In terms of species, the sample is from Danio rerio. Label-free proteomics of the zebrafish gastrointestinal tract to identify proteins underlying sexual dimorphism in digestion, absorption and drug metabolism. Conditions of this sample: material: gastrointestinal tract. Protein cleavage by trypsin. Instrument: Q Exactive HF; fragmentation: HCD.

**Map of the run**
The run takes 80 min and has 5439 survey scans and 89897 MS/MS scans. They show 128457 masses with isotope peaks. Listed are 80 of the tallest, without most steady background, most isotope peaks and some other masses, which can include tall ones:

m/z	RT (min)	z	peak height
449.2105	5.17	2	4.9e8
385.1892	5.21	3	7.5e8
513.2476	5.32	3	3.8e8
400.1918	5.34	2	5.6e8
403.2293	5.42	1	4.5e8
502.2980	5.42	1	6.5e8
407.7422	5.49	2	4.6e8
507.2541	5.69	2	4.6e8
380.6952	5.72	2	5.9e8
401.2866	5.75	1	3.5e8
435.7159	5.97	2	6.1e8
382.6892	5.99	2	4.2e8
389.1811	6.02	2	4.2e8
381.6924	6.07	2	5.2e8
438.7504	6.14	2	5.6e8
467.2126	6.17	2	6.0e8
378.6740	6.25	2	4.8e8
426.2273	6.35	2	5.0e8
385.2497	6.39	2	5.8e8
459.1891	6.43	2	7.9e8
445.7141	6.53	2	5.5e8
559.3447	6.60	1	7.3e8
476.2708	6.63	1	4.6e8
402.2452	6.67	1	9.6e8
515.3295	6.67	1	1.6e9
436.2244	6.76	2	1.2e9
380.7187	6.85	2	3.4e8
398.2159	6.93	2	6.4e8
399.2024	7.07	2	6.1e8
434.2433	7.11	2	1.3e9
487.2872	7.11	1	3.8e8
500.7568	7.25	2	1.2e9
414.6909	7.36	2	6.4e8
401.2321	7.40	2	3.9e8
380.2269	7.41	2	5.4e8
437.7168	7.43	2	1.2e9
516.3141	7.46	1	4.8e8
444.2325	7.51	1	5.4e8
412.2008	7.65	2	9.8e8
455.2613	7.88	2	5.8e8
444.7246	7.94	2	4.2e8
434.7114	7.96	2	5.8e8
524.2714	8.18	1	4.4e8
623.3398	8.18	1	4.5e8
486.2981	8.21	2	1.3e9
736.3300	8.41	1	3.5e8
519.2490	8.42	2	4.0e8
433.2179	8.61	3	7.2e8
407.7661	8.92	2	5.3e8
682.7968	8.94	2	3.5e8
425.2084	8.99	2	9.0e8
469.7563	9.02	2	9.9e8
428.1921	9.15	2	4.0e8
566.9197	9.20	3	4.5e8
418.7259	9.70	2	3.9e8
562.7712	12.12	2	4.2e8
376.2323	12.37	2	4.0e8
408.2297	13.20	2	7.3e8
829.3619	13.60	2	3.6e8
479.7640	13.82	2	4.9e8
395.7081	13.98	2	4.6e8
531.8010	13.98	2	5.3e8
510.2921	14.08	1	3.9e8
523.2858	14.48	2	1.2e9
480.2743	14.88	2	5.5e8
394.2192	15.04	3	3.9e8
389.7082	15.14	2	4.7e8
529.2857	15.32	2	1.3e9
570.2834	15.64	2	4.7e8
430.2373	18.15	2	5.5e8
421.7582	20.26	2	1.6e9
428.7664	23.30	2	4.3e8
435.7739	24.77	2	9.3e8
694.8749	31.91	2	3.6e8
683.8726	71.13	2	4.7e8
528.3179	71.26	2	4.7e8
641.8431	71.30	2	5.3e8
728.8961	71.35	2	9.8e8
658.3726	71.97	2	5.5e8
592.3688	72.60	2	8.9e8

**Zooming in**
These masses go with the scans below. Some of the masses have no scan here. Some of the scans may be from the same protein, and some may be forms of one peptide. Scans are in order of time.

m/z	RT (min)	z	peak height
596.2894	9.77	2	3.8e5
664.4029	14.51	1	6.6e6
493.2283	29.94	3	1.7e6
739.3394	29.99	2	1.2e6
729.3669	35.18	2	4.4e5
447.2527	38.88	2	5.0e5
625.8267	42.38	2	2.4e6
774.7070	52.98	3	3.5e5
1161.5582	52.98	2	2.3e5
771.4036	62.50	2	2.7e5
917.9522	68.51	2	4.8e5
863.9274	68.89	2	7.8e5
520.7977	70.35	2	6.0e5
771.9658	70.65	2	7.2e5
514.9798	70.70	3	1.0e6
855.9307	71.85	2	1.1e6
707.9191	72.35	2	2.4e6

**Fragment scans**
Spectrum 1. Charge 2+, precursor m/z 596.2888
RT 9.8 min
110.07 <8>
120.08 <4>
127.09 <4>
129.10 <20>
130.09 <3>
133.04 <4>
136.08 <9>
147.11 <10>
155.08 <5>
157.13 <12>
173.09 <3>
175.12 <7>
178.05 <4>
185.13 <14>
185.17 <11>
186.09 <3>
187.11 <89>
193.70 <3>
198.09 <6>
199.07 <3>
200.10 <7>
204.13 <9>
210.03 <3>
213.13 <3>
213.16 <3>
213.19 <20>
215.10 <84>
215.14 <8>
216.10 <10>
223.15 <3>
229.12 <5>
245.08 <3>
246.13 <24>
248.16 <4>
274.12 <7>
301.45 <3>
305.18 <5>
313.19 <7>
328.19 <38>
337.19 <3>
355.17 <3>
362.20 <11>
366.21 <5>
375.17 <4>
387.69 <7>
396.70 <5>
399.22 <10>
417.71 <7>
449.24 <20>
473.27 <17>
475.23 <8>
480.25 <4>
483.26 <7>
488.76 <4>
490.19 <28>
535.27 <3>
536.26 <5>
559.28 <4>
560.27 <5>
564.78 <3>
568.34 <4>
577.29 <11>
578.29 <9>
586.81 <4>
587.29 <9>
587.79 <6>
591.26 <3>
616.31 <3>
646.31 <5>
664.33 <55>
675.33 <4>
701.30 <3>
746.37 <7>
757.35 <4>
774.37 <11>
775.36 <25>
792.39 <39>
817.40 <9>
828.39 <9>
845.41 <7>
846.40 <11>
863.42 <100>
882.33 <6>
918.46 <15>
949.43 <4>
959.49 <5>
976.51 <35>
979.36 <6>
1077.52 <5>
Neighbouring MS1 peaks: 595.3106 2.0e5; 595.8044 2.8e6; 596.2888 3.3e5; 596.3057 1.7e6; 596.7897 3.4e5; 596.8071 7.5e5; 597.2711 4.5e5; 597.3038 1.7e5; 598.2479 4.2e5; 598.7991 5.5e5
Peptide call: C(cam)LTAASDPQTK 0.90
From: Protein transport protein Sec31A (sec31a, Q7SYD5)
Fragment matches: 147.11 [y1]; 248.16 [y2]; 473.27 [y4]; 675.33 [y6]; 746.37 [y7]; 817.40 [y8]; 918.46 [y9]; 274.12 [b2]; 375.17 [b3]; 129.10 [y1-H2O]; 130.09 [y1-NH3]; 701.30 [b7-H2O]; 133.04 [a1]; 246.13 [a2]; 587.29 [prec-H2O^2+]
Likely co-fragmented peptide: DVIAQSQSGTGK/2 at m/z 595.80, with 204.13 [y2]; 215.10 [b2]; 305.18 [y3]; 328.19 [b3]; 362.20 [y4]; 399.22 [b4]; 449.24 [y5]; 577.29 [y6]; 664.33 [y7]; 792.39 [y8]; 863.42 [y9]; 976.51 [y10]

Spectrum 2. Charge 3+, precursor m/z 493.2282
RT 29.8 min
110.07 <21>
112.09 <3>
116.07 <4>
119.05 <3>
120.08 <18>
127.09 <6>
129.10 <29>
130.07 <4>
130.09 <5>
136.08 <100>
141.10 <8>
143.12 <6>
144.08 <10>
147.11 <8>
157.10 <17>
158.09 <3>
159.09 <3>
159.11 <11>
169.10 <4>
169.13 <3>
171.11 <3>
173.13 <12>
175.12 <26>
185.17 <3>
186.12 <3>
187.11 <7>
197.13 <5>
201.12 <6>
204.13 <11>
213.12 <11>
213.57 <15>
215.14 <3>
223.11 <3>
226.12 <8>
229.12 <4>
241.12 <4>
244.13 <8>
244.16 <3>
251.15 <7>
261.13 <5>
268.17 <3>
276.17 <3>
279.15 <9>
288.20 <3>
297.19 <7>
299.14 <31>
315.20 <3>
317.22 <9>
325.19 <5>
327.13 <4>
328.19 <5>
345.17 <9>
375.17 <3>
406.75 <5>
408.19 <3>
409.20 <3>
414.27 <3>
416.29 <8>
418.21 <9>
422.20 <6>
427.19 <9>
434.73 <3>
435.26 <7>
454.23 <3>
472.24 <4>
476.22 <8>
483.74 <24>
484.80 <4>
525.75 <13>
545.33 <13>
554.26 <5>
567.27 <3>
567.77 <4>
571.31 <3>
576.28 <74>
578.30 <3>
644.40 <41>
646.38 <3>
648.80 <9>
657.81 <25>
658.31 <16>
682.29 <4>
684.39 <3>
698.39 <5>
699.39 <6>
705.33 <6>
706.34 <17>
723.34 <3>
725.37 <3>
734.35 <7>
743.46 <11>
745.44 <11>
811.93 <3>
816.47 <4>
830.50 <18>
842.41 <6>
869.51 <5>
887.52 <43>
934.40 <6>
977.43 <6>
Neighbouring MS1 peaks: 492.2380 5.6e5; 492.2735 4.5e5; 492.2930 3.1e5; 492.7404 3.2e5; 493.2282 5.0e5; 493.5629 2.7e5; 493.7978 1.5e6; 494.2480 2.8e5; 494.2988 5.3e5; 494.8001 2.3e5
Peptide call: YYTVFDRDQDR 0.99
From: Napsin-A precursor (napsa, Q6PGT7)
Fragment matches: 175.12 [y1]; 418.21 [y3]; 345.17 [y5^2+]; 476.22 [y7^2+]; 525.75 [y8^2+]; 576.28 [y9^2+]; 657.81 [y10^2+]; 327.13 [b2]; 158.09 [y1-NH3]; 934.40 [y7-NH3]; 567.27 [y9-H2O^2+]; 648.80 [y10-H2O^2+]; 299.14 [a2]; 112.09 [immonium R-NH3]; 120.08 [immonium F]; 136.08 [immonium Y]; 567.77 [y9-H2O^2+ M+1]

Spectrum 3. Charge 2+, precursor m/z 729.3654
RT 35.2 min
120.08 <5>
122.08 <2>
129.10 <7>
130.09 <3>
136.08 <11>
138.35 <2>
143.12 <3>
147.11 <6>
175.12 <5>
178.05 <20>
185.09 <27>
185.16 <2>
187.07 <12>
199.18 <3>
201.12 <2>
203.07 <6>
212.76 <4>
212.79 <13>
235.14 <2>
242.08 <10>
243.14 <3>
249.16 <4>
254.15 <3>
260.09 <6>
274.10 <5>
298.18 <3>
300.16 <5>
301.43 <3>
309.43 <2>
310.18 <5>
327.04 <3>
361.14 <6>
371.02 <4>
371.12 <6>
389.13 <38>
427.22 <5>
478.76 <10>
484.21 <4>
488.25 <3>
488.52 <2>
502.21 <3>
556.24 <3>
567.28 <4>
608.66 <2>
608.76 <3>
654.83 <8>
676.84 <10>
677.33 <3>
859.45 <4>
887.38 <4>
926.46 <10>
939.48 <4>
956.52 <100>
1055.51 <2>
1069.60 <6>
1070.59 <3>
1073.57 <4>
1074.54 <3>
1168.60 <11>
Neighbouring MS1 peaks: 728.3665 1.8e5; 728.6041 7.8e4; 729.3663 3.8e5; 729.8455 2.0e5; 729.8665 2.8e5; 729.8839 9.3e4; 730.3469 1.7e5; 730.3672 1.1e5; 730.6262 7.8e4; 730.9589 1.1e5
Peptide call: DSGEIPSNEQIIR 0.95
From: Mitochondrial proton/calcium exchanger protein (letm1, Q1LY46)
Fragment matches: 175.12 [y1]; 956.52 [y8]; 478.76 [y8^2+]; 1069.60 [y9]; 203.07 [b2]; 260.09 [b3]; 389.13 [b4]; 502.21 [b5]; 939.48 [y8-NH3]; 242.08 [b3-H2O]; 371.12 [b4-H2O]; 484.21 [b5-H2O]; 361.14 [a4]; 185.09 [int PS]; 187.07 [int GE]; 243.14 [int EI]; 274.10 [int SGE]; 298.18 [int IPS]; 300.16 [int GEI]; 427.22 [int EIPS]

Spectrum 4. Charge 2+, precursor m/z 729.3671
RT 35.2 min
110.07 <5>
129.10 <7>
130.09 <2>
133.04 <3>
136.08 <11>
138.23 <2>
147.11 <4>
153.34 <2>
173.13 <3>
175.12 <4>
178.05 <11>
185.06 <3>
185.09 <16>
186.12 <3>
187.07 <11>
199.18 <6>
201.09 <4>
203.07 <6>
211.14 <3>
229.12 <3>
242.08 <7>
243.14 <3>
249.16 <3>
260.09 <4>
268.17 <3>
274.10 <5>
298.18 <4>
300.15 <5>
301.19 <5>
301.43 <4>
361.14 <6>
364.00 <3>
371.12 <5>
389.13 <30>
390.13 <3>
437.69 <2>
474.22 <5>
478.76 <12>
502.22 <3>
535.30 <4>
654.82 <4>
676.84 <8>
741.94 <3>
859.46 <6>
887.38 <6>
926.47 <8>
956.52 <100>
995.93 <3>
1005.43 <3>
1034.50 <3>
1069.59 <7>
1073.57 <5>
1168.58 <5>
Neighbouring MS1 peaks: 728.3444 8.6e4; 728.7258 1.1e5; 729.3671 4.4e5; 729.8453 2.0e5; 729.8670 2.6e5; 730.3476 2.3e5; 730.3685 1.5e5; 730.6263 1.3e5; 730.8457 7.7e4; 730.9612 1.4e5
The same precursor as scan 3 and at about the same time. Recurring here: scan 3's b2, b3, b4, b5, y1, y8, y8^2+ and y9.
Peptide call: DSGEIPSNEQIIR 0.85; alternatively something else 0.15
From: Mitochondrial proton/calcium exchanger protein (letm1, Q1LY46)
Fragment matches: 175.12 [y1]; 859.46 [y7]; 956.52 [y8]; 478.76 [y8^2+]; 1069.59 [y9]; 535.30 [y9^2+]; 203.07 [b2]; 260.09 [b3]; 389.13 [b4]; 502.22 [b5]; 185.06 [b2-H2O]; 242.08 [b3-H2O]; 371.12 [b4-H2O]; 361.14 [a4]; 474.22 [a5]; 185.09 [int PS]; 187.07 [int GE]; 211.14 [int IP]; 243.14 [int EI]; 274.10 [int SGE]; 298.18 [int IPS]; 300.15 [int GEI]

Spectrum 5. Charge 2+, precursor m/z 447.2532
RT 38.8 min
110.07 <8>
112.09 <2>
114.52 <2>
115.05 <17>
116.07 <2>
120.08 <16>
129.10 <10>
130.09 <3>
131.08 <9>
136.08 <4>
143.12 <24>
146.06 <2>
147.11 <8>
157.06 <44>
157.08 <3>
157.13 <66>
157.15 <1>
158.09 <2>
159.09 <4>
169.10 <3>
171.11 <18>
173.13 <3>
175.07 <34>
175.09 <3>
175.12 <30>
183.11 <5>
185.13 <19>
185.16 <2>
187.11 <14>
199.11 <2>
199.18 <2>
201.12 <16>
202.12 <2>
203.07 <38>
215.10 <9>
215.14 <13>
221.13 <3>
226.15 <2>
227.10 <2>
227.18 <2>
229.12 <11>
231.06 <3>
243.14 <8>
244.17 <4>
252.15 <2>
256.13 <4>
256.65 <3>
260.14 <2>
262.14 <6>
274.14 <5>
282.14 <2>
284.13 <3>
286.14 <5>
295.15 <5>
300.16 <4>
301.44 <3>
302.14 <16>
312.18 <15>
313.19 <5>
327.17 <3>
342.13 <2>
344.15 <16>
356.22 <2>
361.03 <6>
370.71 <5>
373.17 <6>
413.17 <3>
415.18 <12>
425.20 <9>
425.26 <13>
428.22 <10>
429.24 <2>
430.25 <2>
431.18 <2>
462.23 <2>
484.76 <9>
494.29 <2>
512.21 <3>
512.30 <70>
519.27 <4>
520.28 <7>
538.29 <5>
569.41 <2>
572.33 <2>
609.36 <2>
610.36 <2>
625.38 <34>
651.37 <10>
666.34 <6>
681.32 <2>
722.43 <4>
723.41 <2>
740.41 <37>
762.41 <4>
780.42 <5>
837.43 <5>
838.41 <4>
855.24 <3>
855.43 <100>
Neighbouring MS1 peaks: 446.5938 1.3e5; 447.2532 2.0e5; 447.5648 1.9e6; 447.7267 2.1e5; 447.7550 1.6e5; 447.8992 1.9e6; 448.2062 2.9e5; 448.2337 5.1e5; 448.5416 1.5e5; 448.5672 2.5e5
Peptide call: LELLYDK 0.85; alternatively something else 0.15
From: Protein transport protein Sec31A (sec31a, Q7SYD5)
Fragment matches: 147.11 [y1]; 262.14 [y2]; 425.20 [y3]; 538.29 [y4]; 651.37 [y5]; 780.42 [y6]; 243.14 [b2]; 356.22 [b3]; 129.10 [y1-H2O]; 130.09 [y1-NH3]; 520.28 [y4-H2O]; 762.41 [y6-H2O]; 215.14 [a2]; 136.08 [immonium Y]
Likely co-fragmented peptide: SDVAIDDISLHR/3 at m/z 447.57, with 175.12 [y1]; 203.07 [b2]; 302.14 [b3]; 312.18 [y2]; 373.17 [b4]; 425.26 [y3]; 512.30 [y4]; 625.38 [y5]; 740.41 [y6]; 855.43 [y7]

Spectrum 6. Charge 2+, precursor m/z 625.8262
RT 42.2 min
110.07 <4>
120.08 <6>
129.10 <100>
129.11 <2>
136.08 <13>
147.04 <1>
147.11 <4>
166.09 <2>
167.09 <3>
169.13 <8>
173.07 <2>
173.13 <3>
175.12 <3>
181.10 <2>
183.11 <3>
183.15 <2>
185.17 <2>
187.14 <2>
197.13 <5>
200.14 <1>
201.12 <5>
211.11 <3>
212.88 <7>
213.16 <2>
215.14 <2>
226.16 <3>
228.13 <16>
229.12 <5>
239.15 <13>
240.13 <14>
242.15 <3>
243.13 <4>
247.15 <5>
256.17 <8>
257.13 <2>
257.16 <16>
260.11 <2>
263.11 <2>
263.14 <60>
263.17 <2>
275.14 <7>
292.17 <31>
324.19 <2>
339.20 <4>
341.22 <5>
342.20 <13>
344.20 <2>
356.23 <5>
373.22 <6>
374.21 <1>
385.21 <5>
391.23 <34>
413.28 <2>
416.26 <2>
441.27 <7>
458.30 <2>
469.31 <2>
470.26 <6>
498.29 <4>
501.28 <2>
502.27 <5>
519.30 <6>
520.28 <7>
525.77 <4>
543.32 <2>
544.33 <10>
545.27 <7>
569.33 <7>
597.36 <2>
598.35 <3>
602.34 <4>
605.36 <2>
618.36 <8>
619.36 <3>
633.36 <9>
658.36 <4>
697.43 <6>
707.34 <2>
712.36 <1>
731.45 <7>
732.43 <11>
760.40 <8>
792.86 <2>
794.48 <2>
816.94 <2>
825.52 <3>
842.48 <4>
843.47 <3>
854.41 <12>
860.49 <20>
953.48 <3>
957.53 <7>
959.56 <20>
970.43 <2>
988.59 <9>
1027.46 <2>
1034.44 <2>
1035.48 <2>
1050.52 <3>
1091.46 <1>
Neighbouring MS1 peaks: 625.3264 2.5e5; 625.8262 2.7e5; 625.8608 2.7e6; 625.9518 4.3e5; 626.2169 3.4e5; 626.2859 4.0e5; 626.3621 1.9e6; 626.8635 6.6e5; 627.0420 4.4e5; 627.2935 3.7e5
Peptide call: VTPVFDTAMAAK 0.80; alternatively something else 0.20
From: Napsin-A precursor (napsa, Q6PGT7), if the peptide is right
Fragment matches: 147.11 [y1]; 707.34 [y7]; 854.41 [y8]; 953.48 [y9]; 1050.52 [y10]; 525.77 [y10^2+]; 201.12 [b2]; 760.40 [b7]; 129.10 [y1-H2O]; 200.14 [y2-H2O]; 183.11 [b2-H2O]; 173.13 [a2]; 120.08 [immonium F]

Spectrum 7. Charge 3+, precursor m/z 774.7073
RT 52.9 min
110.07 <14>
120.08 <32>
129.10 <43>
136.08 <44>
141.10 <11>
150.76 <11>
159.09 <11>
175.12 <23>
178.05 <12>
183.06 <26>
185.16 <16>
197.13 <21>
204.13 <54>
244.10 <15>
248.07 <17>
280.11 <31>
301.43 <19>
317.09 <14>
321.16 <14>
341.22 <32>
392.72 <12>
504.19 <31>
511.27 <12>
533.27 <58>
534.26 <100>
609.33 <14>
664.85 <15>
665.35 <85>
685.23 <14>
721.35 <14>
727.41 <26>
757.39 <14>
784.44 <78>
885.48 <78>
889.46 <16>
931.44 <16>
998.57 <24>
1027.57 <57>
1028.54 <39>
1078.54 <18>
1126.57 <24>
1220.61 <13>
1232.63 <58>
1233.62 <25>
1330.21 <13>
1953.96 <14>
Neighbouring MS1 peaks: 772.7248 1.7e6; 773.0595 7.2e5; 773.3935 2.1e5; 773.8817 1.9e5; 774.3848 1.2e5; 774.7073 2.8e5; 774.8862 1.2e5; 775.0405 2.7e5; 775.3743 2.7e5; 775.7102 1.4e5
Peptide call: SGC(cam)QAIVDTGTSM(ox)ITGPVQEVR 0.90
From: Napsin-A precursor (napsa, Q6PGT7)
Fragment matches: 175.12 [y1]; 727.41 [y6]; 784.44 [y7]; 392.72 [y7^2+]; 885.48 [y8]; 998.57 [y9]; 1232.63 [y11]; 504.19 [b5]

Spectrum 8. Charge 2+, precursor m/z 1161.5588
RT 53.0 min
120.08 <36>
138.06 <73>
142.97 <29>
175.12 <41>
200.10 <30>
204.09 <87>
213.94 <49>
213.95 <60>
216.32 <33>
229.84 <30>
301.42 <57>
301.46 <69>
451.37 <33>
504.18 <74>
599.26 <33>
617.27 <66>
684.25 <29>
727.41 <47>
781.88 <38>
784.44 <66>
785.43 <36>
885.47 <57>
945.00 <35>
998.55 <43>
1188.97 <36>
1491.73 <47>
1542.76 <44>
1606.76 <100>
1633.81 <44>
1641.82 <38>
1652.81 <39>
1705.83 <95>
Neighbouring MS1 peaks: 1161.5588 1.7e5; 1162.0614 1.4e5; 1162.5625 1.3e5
Same neutral mass as scan 7, in a different charge state and at about the same time. Shared peaks include scan 7's b5, y1, y6, y7, y8 and y9.
Peptide call: SGC(cam)QAIVDTGTSM(ox)ITGPVQEVR 0.90
From: Napsin-A precursor (napsa, Q6PGT7)
Fragment matches: 175.12 [y1]; 727.41 [y6]; 784.44 [y7]; 885.47 [y8]; 998.55 [y9]; 1491.73 [y14]; 1606.76 [y15]; 1705.83 [y16]; 504.18 [b5]; 617.27 [b6]; 1542.76 [y15-CH4SO]; 1641.82 [y16-CH4SO]; 599.26 [b6-H2O]

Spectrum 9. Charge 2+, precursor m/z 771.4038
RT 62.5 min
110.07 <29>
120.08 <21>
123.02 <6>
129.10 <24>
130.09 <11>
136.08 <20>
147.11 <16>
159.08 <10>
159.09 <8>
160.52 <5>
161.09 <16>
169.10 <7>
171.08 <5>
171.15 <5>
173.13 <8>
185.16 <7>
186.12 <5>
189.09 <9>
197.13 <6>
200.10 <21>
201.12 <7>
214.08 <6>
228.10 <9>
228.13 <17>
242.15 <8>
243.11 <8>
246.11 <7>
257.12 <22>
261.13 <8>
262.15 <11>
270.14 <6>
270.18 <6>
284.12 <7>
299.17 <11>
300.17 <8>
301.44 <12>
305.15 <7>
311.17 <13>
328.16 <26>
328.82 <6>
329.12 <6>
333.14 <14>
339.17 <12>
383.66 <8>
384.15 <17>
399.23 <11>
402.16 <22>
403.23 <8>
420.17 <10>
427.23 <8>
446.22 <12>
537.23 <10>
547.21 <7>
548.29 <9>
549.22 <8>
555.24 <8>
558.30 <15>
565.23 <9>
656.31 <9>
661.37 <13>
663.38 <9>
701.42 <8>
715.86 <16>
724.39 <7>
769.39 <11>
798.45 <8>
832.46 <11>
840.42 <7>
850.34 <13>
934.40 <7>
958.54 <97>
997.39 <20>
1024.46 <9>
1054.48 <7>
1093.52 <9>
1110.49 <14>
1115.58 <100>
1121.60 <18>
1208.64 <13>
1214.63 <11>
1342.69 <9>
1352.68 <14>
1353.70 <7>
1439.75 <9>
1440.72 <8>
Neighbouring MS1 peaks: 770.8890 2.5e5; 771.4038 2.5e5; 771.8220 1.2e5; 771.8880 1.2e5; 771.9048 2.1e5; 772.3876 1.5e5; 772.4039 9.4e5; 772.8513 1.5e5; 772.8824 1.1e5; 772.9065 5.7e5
Peptide call: AQGAVPADMGALLAEK 0.90
From: Protein transport protein Sec31A (sec31a, Q7SYD5)
Fragment matches: 147.11 [y1]; 701.42 [y7]; 832.46 [y8]; 1115.58 [y11]; 558.30 [y11^2+]; 1214.63 [y12]; 1342.69 [y14]; 200.10 [b2]; 257.12 [b3]; 328.16 [b4]; 427.23 [b5]; 129.10 [y1-H2O]; 130.09 [y1-NH3]; 300.17 [a4]; 399.23 [a5]; 228.13 [int GAV]; 242.15 [int GAL]

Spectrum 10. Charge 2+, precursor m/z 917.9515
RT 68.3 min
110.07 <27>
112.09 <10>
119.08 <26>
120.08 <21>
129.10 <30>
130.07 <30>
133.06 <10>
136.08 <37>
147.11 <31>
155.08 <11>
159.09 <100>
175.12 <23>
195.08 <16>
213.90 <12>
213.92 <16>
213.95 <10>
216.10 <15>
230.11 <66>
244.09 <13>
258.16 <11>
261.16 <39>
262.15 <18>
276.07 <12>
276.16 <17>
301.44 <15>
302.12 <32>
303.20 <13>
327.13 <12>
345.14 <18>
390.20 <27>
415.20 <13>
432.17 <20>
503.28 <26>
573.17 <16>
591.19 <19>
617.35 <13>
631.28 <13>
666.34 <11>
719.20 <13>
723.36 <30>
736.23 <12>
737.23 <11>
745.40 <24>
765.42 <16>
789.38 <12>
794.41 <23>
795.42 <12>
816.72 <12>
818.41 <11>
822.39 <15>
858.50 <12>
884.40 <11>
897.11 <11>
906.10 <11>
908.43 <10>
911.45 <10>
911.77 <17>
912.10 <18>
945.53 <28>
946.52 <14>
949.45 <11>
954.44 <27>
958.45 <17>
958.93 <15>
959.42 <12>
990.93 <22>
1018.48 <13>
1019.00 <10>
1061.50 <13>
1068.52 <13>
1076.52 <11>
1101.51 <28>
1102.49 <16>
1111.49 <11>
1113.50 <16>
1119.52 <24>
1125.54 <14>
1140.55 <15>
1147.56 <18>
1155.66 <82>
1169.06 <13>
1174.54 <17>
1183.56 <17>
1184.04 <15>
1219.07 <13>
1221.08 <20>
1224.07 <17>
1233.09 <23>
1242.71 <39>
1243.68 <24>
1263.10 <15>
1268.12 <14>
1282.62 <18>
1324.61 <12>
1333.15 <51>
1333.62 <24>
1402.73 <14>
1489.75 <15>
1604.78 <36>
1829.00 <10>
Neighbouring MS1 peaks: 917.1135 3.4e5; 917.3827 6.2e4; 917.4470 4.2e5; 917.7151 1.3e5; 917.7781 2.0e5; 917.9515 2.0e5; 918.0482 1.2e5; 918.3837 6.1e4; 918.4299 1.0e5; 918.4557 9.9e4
Peptide call: TQDSC(cam)SPLSLQELVEK at M+1 0.99
From: Protein transport protein Sec31A (sec31a, Q7SYD5)
Fragment matches: 147.11 [y1]; 276.16 [y2]; 617.35 [y5]; 745.40 [y6]; 858.50 [y7]; 945.53 [y8]; 1155.66 [y10]; 1242.71 [y11]; 1402.73 [y12]; 1489.75 [y13]; 1604.78 [y14]; 230.11 [b2]; 345.14 [b3]; 432.17 [b4]; 129.10 [y1-H2O]; 327.13 [b3-H2O]

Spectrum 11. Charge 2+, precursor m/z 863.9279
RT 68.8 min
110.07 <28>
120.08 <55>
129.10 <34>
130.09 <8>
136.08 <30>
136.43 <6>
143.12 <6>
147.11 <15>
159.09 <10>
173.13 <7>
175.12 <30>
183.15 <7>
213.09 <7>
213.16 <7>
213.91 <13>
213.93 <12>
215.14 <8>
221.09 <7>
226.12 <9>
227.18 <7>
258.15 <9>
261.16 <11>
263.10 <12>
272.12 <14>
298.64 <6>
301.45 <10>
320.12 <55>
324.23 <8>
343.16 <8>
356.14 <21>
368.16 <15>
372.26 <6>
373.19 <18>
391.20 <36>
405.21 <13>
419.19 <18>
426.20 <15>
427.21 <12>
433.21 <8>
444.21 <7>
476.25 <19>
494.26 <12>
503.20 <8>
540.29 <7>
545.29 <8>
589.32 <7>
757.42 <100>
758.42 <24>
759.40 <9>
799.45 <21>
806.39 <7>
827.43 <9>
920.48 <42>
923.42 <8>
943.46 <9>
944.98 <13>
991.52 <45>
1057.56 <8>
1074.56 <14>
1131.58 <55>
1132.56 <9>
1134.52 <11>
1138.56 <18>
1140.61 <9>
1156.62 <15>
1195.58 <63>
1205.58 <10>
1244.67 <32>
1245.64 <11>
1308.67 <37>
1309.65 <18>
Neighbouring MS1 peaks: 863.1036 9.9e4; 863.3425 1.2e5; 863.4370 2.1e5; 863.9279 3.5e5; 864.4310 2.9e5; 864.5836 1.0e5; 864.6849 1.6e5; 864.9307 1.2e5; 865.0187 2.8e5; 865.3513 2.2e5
Peptide call: FDGVLGM(ox)AYPAISVDR 0.99
From: Napsin-A precursor (napsa, Q6PGT7)
Fragment matches: 175.12 [y1]; 476.25 [y4]; 757.42 [y7]; 920.48 [y8]; 991.52 [y9]; 1138.56 [y10]; 1195.58 [y11]; 1308.67 [y12]; 263.10 [b2]; 320.12 [b3]; 419.19 [b4]; 1074.56 [y10-CH4SO]; 1131.58 [y11-CH4SO]; 1244.67 [y12-CH4SO]; 391.20 [a4]; 213.16 [int VL]; 272.12 [int DGV]; 120.08 [immonium F]; 136.08 [immonium Y]

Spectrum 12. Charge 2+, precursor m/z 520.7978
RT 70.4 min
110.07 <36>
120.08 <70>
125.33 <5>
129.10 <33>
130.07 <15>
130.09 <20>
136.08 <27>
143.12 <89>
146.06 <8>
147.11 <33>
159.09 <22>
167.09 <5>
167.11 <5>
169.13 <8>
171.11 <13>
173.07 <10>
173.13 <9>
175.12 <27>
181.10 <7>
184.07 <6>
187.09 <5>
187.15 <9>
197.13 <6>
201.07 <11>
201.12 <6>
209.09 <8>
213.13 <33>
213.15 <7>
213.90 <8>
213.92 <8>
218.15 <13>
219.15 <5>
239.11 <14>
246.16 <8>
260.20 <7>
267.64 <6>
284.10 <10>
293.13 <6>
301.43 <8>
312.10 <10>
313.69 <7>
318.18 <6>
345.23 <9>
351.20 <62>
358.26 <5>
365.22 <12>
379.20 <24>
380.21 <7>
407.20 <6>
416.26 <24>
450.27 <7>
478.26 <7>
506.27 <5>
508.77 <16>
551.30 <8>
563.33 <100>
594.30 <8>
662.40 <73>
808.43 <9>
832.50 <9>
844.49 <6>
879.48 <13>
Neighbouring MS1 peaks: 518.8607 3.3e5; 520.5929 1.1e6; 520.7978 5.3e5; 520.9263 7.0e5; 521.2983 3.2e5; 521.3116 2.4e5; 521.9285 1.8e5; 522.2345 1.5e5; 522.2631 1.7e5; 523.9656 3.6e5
Peptide call: (pyro)-QPGIVFAVAR 0.99
From: Napsin-A precursor (napsa, Q6PGT7)
Fragment matches: 175.12 [y1]; 246.16 [y2]; 345.23 [y3]; 416.26 [y4]; 563.33 [y5]; 662.40 [y6]; 832.50 [y8]; 209.09 [b2]; 379.20 [b4]; 478.26 [b5]; 181.10 [a2]; 351.20 [a4]; 450.27 [a5]; 318.18 [int VFA]; 120.08 [immonium F]

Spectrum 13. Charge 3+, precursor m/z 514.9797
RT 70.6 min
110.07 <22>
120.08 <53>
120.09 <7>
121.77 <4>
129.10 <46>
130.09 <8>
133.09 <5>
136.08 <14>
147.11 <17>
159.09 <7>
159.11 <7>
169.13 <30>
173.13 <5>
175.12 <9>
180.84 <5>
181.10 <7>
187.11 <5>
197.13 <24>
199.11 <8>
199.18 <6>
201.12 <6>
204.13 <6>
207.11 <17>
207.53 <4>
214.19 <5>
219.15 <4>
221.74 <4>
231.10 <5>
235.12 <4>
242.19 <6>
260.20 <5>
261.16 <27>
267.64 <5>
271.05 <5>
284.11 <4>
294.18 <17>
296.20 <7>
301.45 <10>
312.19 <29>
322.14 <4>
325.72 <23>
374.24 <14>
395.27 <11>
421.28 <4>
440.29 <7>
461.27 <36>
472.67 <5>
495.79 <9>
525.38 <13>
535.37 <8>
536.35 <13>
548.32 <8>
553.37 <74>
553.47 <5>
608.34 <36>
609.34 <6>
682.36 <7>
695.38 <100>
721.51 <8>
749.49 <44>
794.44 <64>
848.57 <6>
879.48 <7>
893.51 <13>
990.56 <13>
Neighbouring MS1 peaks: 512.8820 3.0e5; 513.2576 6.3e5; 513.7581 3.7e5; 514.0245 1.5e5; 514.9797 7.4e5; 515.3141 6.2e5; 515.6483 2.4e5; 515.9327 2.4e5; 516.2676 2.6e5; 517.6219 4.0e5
Peptide call: KIPTLPVVSFSLGGK 0.99
From: Napsin-A precursor (napsa, Q6PGT7)
Fragment matches: 147.11 [y1]; 204.13 [y2]; 261.16 [y3]; 374.24 [y4]; 461.27 [y5]; 608.34 [y6]; 695.38 [y7]; 794.44 [y8]; 893.51 [y9]; 990.56 [y10]; 495.79 [y10^2+]; 242.19 [b2]; 440.29 [b4]; 553.37 [b5]; 325.72 [b6^2+]; 749.49 [b7]; 848.57 [b8]; 129.10 [y1-H2O]; 130.09 [y1-NH3]; 187.11 [y2-NH3]; 535.37 [b5-H2O]; 536.35 [b5-NH3]; 214.19 [a2]; 525.38 [a5]; 169.13 [int PV-CO]; 173.13 [int SL-CO]; 181.10 [int PT-H2O]; 197.13 [int PV]; 199.11 [int PT]; 201.12 [int SL]; 294.18 [int IPT-H2O]; 296.20 [int PVV]; 312.19 [int IPT]; 322.14 [int SFS]; 120.08 [immonium F]

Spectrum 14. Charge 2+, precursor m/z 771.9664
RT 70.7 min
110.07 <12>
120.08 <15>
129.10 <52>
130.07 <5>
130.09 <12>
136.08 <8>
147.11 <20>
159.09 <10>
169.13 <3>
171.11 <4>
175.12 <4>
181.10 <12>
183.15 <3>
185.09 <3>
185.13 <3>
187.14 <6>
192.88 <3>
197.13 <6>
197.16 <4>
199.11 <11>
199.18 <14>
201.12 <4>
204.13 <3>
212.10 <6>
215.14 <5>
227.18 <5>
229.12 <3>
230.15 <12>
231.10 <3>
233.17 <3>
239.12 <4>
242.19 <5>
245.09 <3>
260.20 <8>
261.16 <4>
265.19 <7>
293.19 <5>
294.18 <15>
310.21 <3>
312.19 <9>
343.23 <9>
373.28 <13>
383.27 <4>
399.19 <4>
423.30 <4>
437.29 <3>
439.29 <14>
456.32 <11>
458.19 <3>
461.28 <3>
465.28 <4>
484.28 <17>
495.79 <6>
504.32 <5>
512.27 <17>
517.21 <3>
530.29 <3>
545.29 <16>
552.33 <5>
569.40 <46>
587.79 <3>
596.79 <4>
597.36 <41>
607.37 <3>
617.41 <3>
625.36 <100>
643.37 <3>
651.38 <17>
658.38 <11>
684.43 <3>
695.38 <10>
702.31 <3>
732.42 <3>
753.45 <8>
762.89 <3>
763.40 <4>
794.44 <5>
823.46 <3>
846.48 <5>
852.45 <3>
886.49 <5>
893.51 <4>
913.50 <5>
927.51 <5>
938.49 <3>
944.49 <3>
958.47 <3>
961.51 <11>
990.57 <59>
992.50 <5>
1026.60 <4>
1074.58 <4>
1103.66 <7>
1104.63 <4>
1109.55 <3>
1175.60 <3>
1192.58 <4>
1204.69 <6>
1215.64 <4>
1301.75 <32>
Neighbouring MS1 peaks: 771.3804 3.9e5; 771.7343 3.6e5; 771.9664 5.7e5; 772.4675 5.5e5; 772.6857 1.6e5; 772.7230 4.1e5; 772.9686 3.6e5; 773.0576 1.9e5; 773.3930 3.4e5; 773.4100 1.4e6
Same neutral mass as scan 13, at another charge and at about the same time. Recurring here: that scan's y2, y3, y5, y7, y8, y9, y10 and y10^2+.
Peptide call: KIPTLPVVSFSLGGK 0.99
From: Napsin-A precursor (napsa, Q6PGT7)
Fragment matches: 147.11 [y1]; 204.13 [y2]; 261.16 [y3]; 461.28 [y5]; 695.38 [y7]; 794.44 [y8]; 893.51 [y9]; 990.57 [y10]; 495.79 [y10^2+]; 1103.66 [y11]; 552.33 [y11^2+]; 1204.69 [y12]; 1301.75 [y13]; 651.38 [y13^2+]; 242.19 [b2]; 129.10 [y1-H2O]; 130.09 [y1-NH3]; 294.18 [int IPT-H2O]; 310.21 [int LPV]; 312.19 [int IPT]; 120.08 [immonium F]

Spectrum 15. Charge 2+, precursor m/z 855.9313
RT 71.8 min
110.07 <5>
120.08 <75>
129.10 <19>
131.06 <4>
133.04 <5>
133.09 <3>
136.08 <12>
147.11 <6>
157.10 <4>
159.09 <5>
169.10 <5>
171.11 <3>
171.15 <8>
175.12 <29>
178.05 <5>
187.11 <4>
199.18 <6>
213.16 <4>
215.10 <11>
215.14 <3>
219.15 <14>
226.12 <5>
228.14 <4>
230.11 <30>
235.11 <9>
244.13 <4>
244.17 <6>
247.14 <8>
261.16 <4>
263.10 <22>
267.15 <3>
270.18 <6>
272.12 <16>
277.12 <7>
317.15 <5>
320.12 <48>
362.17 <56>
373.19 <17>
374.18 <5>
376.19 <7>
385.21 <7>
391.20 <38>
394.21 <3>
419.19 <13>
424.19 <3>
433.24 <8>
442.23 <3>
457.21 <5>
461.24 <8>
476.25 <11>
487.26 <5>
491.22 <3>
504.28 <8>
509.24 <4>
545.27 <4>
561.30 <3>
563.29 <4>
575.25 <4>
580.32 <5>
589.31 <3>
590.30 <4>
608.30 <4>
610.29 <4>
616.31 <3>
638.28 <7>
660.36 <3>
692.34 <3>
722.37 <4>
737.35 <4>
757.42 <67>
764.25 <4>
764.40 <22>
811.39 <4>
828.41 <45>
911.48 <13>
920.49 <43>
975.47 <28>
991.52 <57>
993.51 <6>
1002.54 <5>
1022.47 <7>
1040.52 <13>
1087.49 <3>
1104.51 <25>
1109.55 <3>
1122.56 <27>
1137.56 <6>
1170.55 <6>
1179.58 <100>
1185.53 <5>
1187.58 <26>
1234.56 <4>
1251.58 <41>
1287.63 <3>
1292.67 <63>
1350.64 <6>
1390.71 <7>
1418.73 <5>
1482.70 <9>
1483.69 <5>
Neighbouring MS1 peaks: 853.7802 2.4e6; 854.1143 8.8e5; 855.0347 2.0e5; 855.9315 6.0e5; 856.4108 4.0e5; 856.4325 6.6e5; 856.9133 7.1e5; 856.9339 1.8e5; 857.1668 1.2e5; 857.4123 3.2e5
Compared with scan 11, this peptide measures about 15.99 Da lighter. The peaks in common include that scan's b2, b3, b4, y1, y4, y7, y8 and y9. Moved by the same mass: that scan's y10 to 1122.56, y11 to 1179.58, y12 to 1292.67.
Peptide call: FDGVLGMAYPAISVDR 0.99
From: Napsin-A precursor (napsa, Q6PGT7)
Fragment matches: 175.12 [y1]; 476.25 [y4]; 660.36 [y6]; 757.42 [y7]; 920.49 [y8]; 991.52 [y9]; 1122.56 [y10]; 1179.58 [y11]; 590.30 [y11^2+]; 1292.67 [y12]; 263.10 [b2]; 320.12 [b3]; 419.19 [b4]; 487.26 [y9-H2O^2+]; 1104.51 [b11-H2O]; 235.11 [a2]; 391.20 [a4]; 129.10 [int GV-CO]; 157.10 [int GV]; 169.10 [int PA]; 171.11 [int LG]; 187.11 [int SV]; 213.16 [int VL]; 215.10 [int VD]; 270.18 [int GVL]; 272.12 [int DGV]; 385.21 [int DGVL]; 120.08 [immonium F]; 136.08 [immonium Y]

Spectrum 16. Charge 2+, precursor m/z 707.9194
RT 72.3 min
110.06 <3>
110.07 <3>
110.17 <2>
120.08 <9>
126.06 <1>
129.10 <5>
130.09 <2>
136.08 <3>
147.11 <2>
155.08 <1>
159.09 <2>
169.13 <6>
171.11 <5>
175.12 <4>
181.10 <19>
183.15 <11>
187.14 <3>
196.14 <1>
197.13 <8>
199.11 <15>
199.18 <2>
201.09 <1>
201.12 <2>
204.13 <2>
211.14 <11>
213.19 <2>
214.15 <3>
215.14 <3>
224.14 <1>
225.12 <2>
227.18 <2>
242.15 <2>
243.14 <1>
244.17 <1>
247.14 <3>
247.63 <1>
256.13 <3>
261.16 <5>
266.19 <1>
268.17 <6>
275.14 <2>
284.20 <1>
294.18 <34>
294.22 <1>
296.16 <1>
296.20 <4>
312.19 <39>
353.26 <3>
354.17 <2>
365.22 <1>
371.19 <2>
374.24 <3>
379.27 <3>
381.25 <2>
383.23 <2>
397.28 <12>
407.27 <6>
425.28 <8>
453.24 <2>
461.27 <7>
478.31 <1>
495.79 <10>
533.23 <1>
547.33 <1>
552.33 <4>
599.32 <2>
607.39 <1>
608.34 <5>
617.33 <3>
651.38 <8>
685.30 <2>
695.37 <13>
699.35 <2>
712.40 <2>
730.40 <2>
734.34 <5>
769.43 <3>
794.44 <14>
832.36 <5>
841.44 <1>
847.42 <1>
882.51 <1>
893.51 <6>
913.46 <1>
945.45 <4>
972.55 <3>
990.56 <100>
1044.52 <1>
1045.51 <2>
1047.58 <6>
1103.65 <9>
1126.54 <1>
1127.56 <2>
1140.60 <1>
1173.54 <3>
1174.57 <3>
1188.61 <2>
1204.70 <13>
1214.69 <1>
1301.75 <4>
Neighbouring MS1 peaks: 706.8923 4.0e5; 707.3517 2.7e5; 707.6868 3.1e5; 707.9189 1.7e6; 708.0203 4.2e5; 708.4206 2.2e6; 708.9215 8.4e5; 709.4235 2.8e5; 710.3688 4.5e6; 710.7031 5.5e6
Relative to scan 13, this peptide measures about 128.09 Da lighter. Shared peaks include scan 13's y4, y5, y6, y7, y8, y9, y10 and y10^2+. Moved by the same mass: scan 13's b4 to 312.19 (b3 here), b5 to 425.28 (b4 here).
Peptide call: IPTLPVVSFSLGGK 0.99
From: Napsin-A precursor (napsa, Q6PGT7)
Fragment matches: 147.11 [y1]; 204.13 [y2]; 261.16 [y3]; 374.24 [y4]; 461.27 [y5]; 608.34 [y6]; 695.37 [y7]; 794.44 [y8]; 893.51 [y9]; 990.56 [y10]; 495.79 [y10^2+]; 1103.65 [y11]; 552.33 [y11^2+]; 1204.70 [y12]; 1301.75 [y13]; 651.38 [y13^2+]; 211.14 [b2]; 312.19 [b3]; 425.28 [b4]; 129.10 [y1-H2O]; 130.09 [y1-NH3]; 972.55 [y10-H2O]; 294.18 [b3-H2O]; 407.27 [b4-H2O]; 183.15 [a2]; 284.20 [a3]; 397.28 [a4]; 169.13 [int PV-CO]; 171.11 [int LG]; 181.10 [int PT-H2O]; 187.14 [int TL-CO]; 197.13 [int PV]; 199.11 [int PT]; 201.12 [int SL]; 215.14 [int TL]; 296.20 [int PVV]; 383.23 [int PVVS]; 607.39 [int PTLPVV]; 617.33 [int PVVSFS]; 120.08 [immonium F]

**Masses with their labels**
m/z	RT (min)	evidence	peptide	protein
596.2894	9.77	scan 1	C(cam)LTAASDPQTK	sec31a
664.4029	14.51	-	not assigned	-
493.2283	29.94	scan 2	YYTVFDRDQDR	napsa
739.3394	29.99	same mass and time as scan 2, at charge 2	YYTVFDRDQDR	napsa
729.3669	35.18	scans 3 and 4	DSGEIPSNEQIIR	letm1
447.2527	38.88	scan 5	LELLYDK	sec31a
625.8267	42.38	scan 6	VTPVFDTAMAAK (uncertain)	napsa, if the peptide is right
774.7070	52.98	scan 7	SGC(cam)QAIVDTGTSM(ox)ITGPVQEVR	napsa
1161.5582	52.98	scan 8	SGC(cam)QAIVDTGTSM(ox)ITGPVQEVR	napsa
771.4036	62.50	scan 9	AQGAVPADMGALLAEK	sec31a
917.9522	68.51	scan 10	TQDSC(cam)SPLSLQELVEK at M+1	sec31a
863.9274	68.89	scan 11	FDGVLGM(ox)AYPAISVDR	napsa
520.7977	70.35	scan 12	(pyro)-QPGIVFAVAR	napsa
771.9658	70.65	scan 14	KIPTLPVVSFSLGGK	napsa
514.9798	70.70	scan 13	KIPTLPVVSFSLGGK	napsa
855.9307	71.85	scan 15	FDGVLGMAYPAISVDR	napsa
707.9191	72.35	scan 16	IPTLPVVSFSLGGK	napsa

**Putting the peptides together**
- Scans 1, 5, 9 and 10: 4 peptides of Protein transport protein Sec31A (sec31a, Q7SYD5). These scans cover residues 708-723, 734-749, 1164-1174 and 1184-1190 of its 1254 residues.
- Scans 2, 7, 8, 11, 12, 13, 14, 15 and 16: 6 peptides of Napsin-A precursor (napsa, Q6PGT7). These scans cover residues 187-212, 290-311, 333-347 and 395-405 of its 412 residues. Scan 6 may belong here too.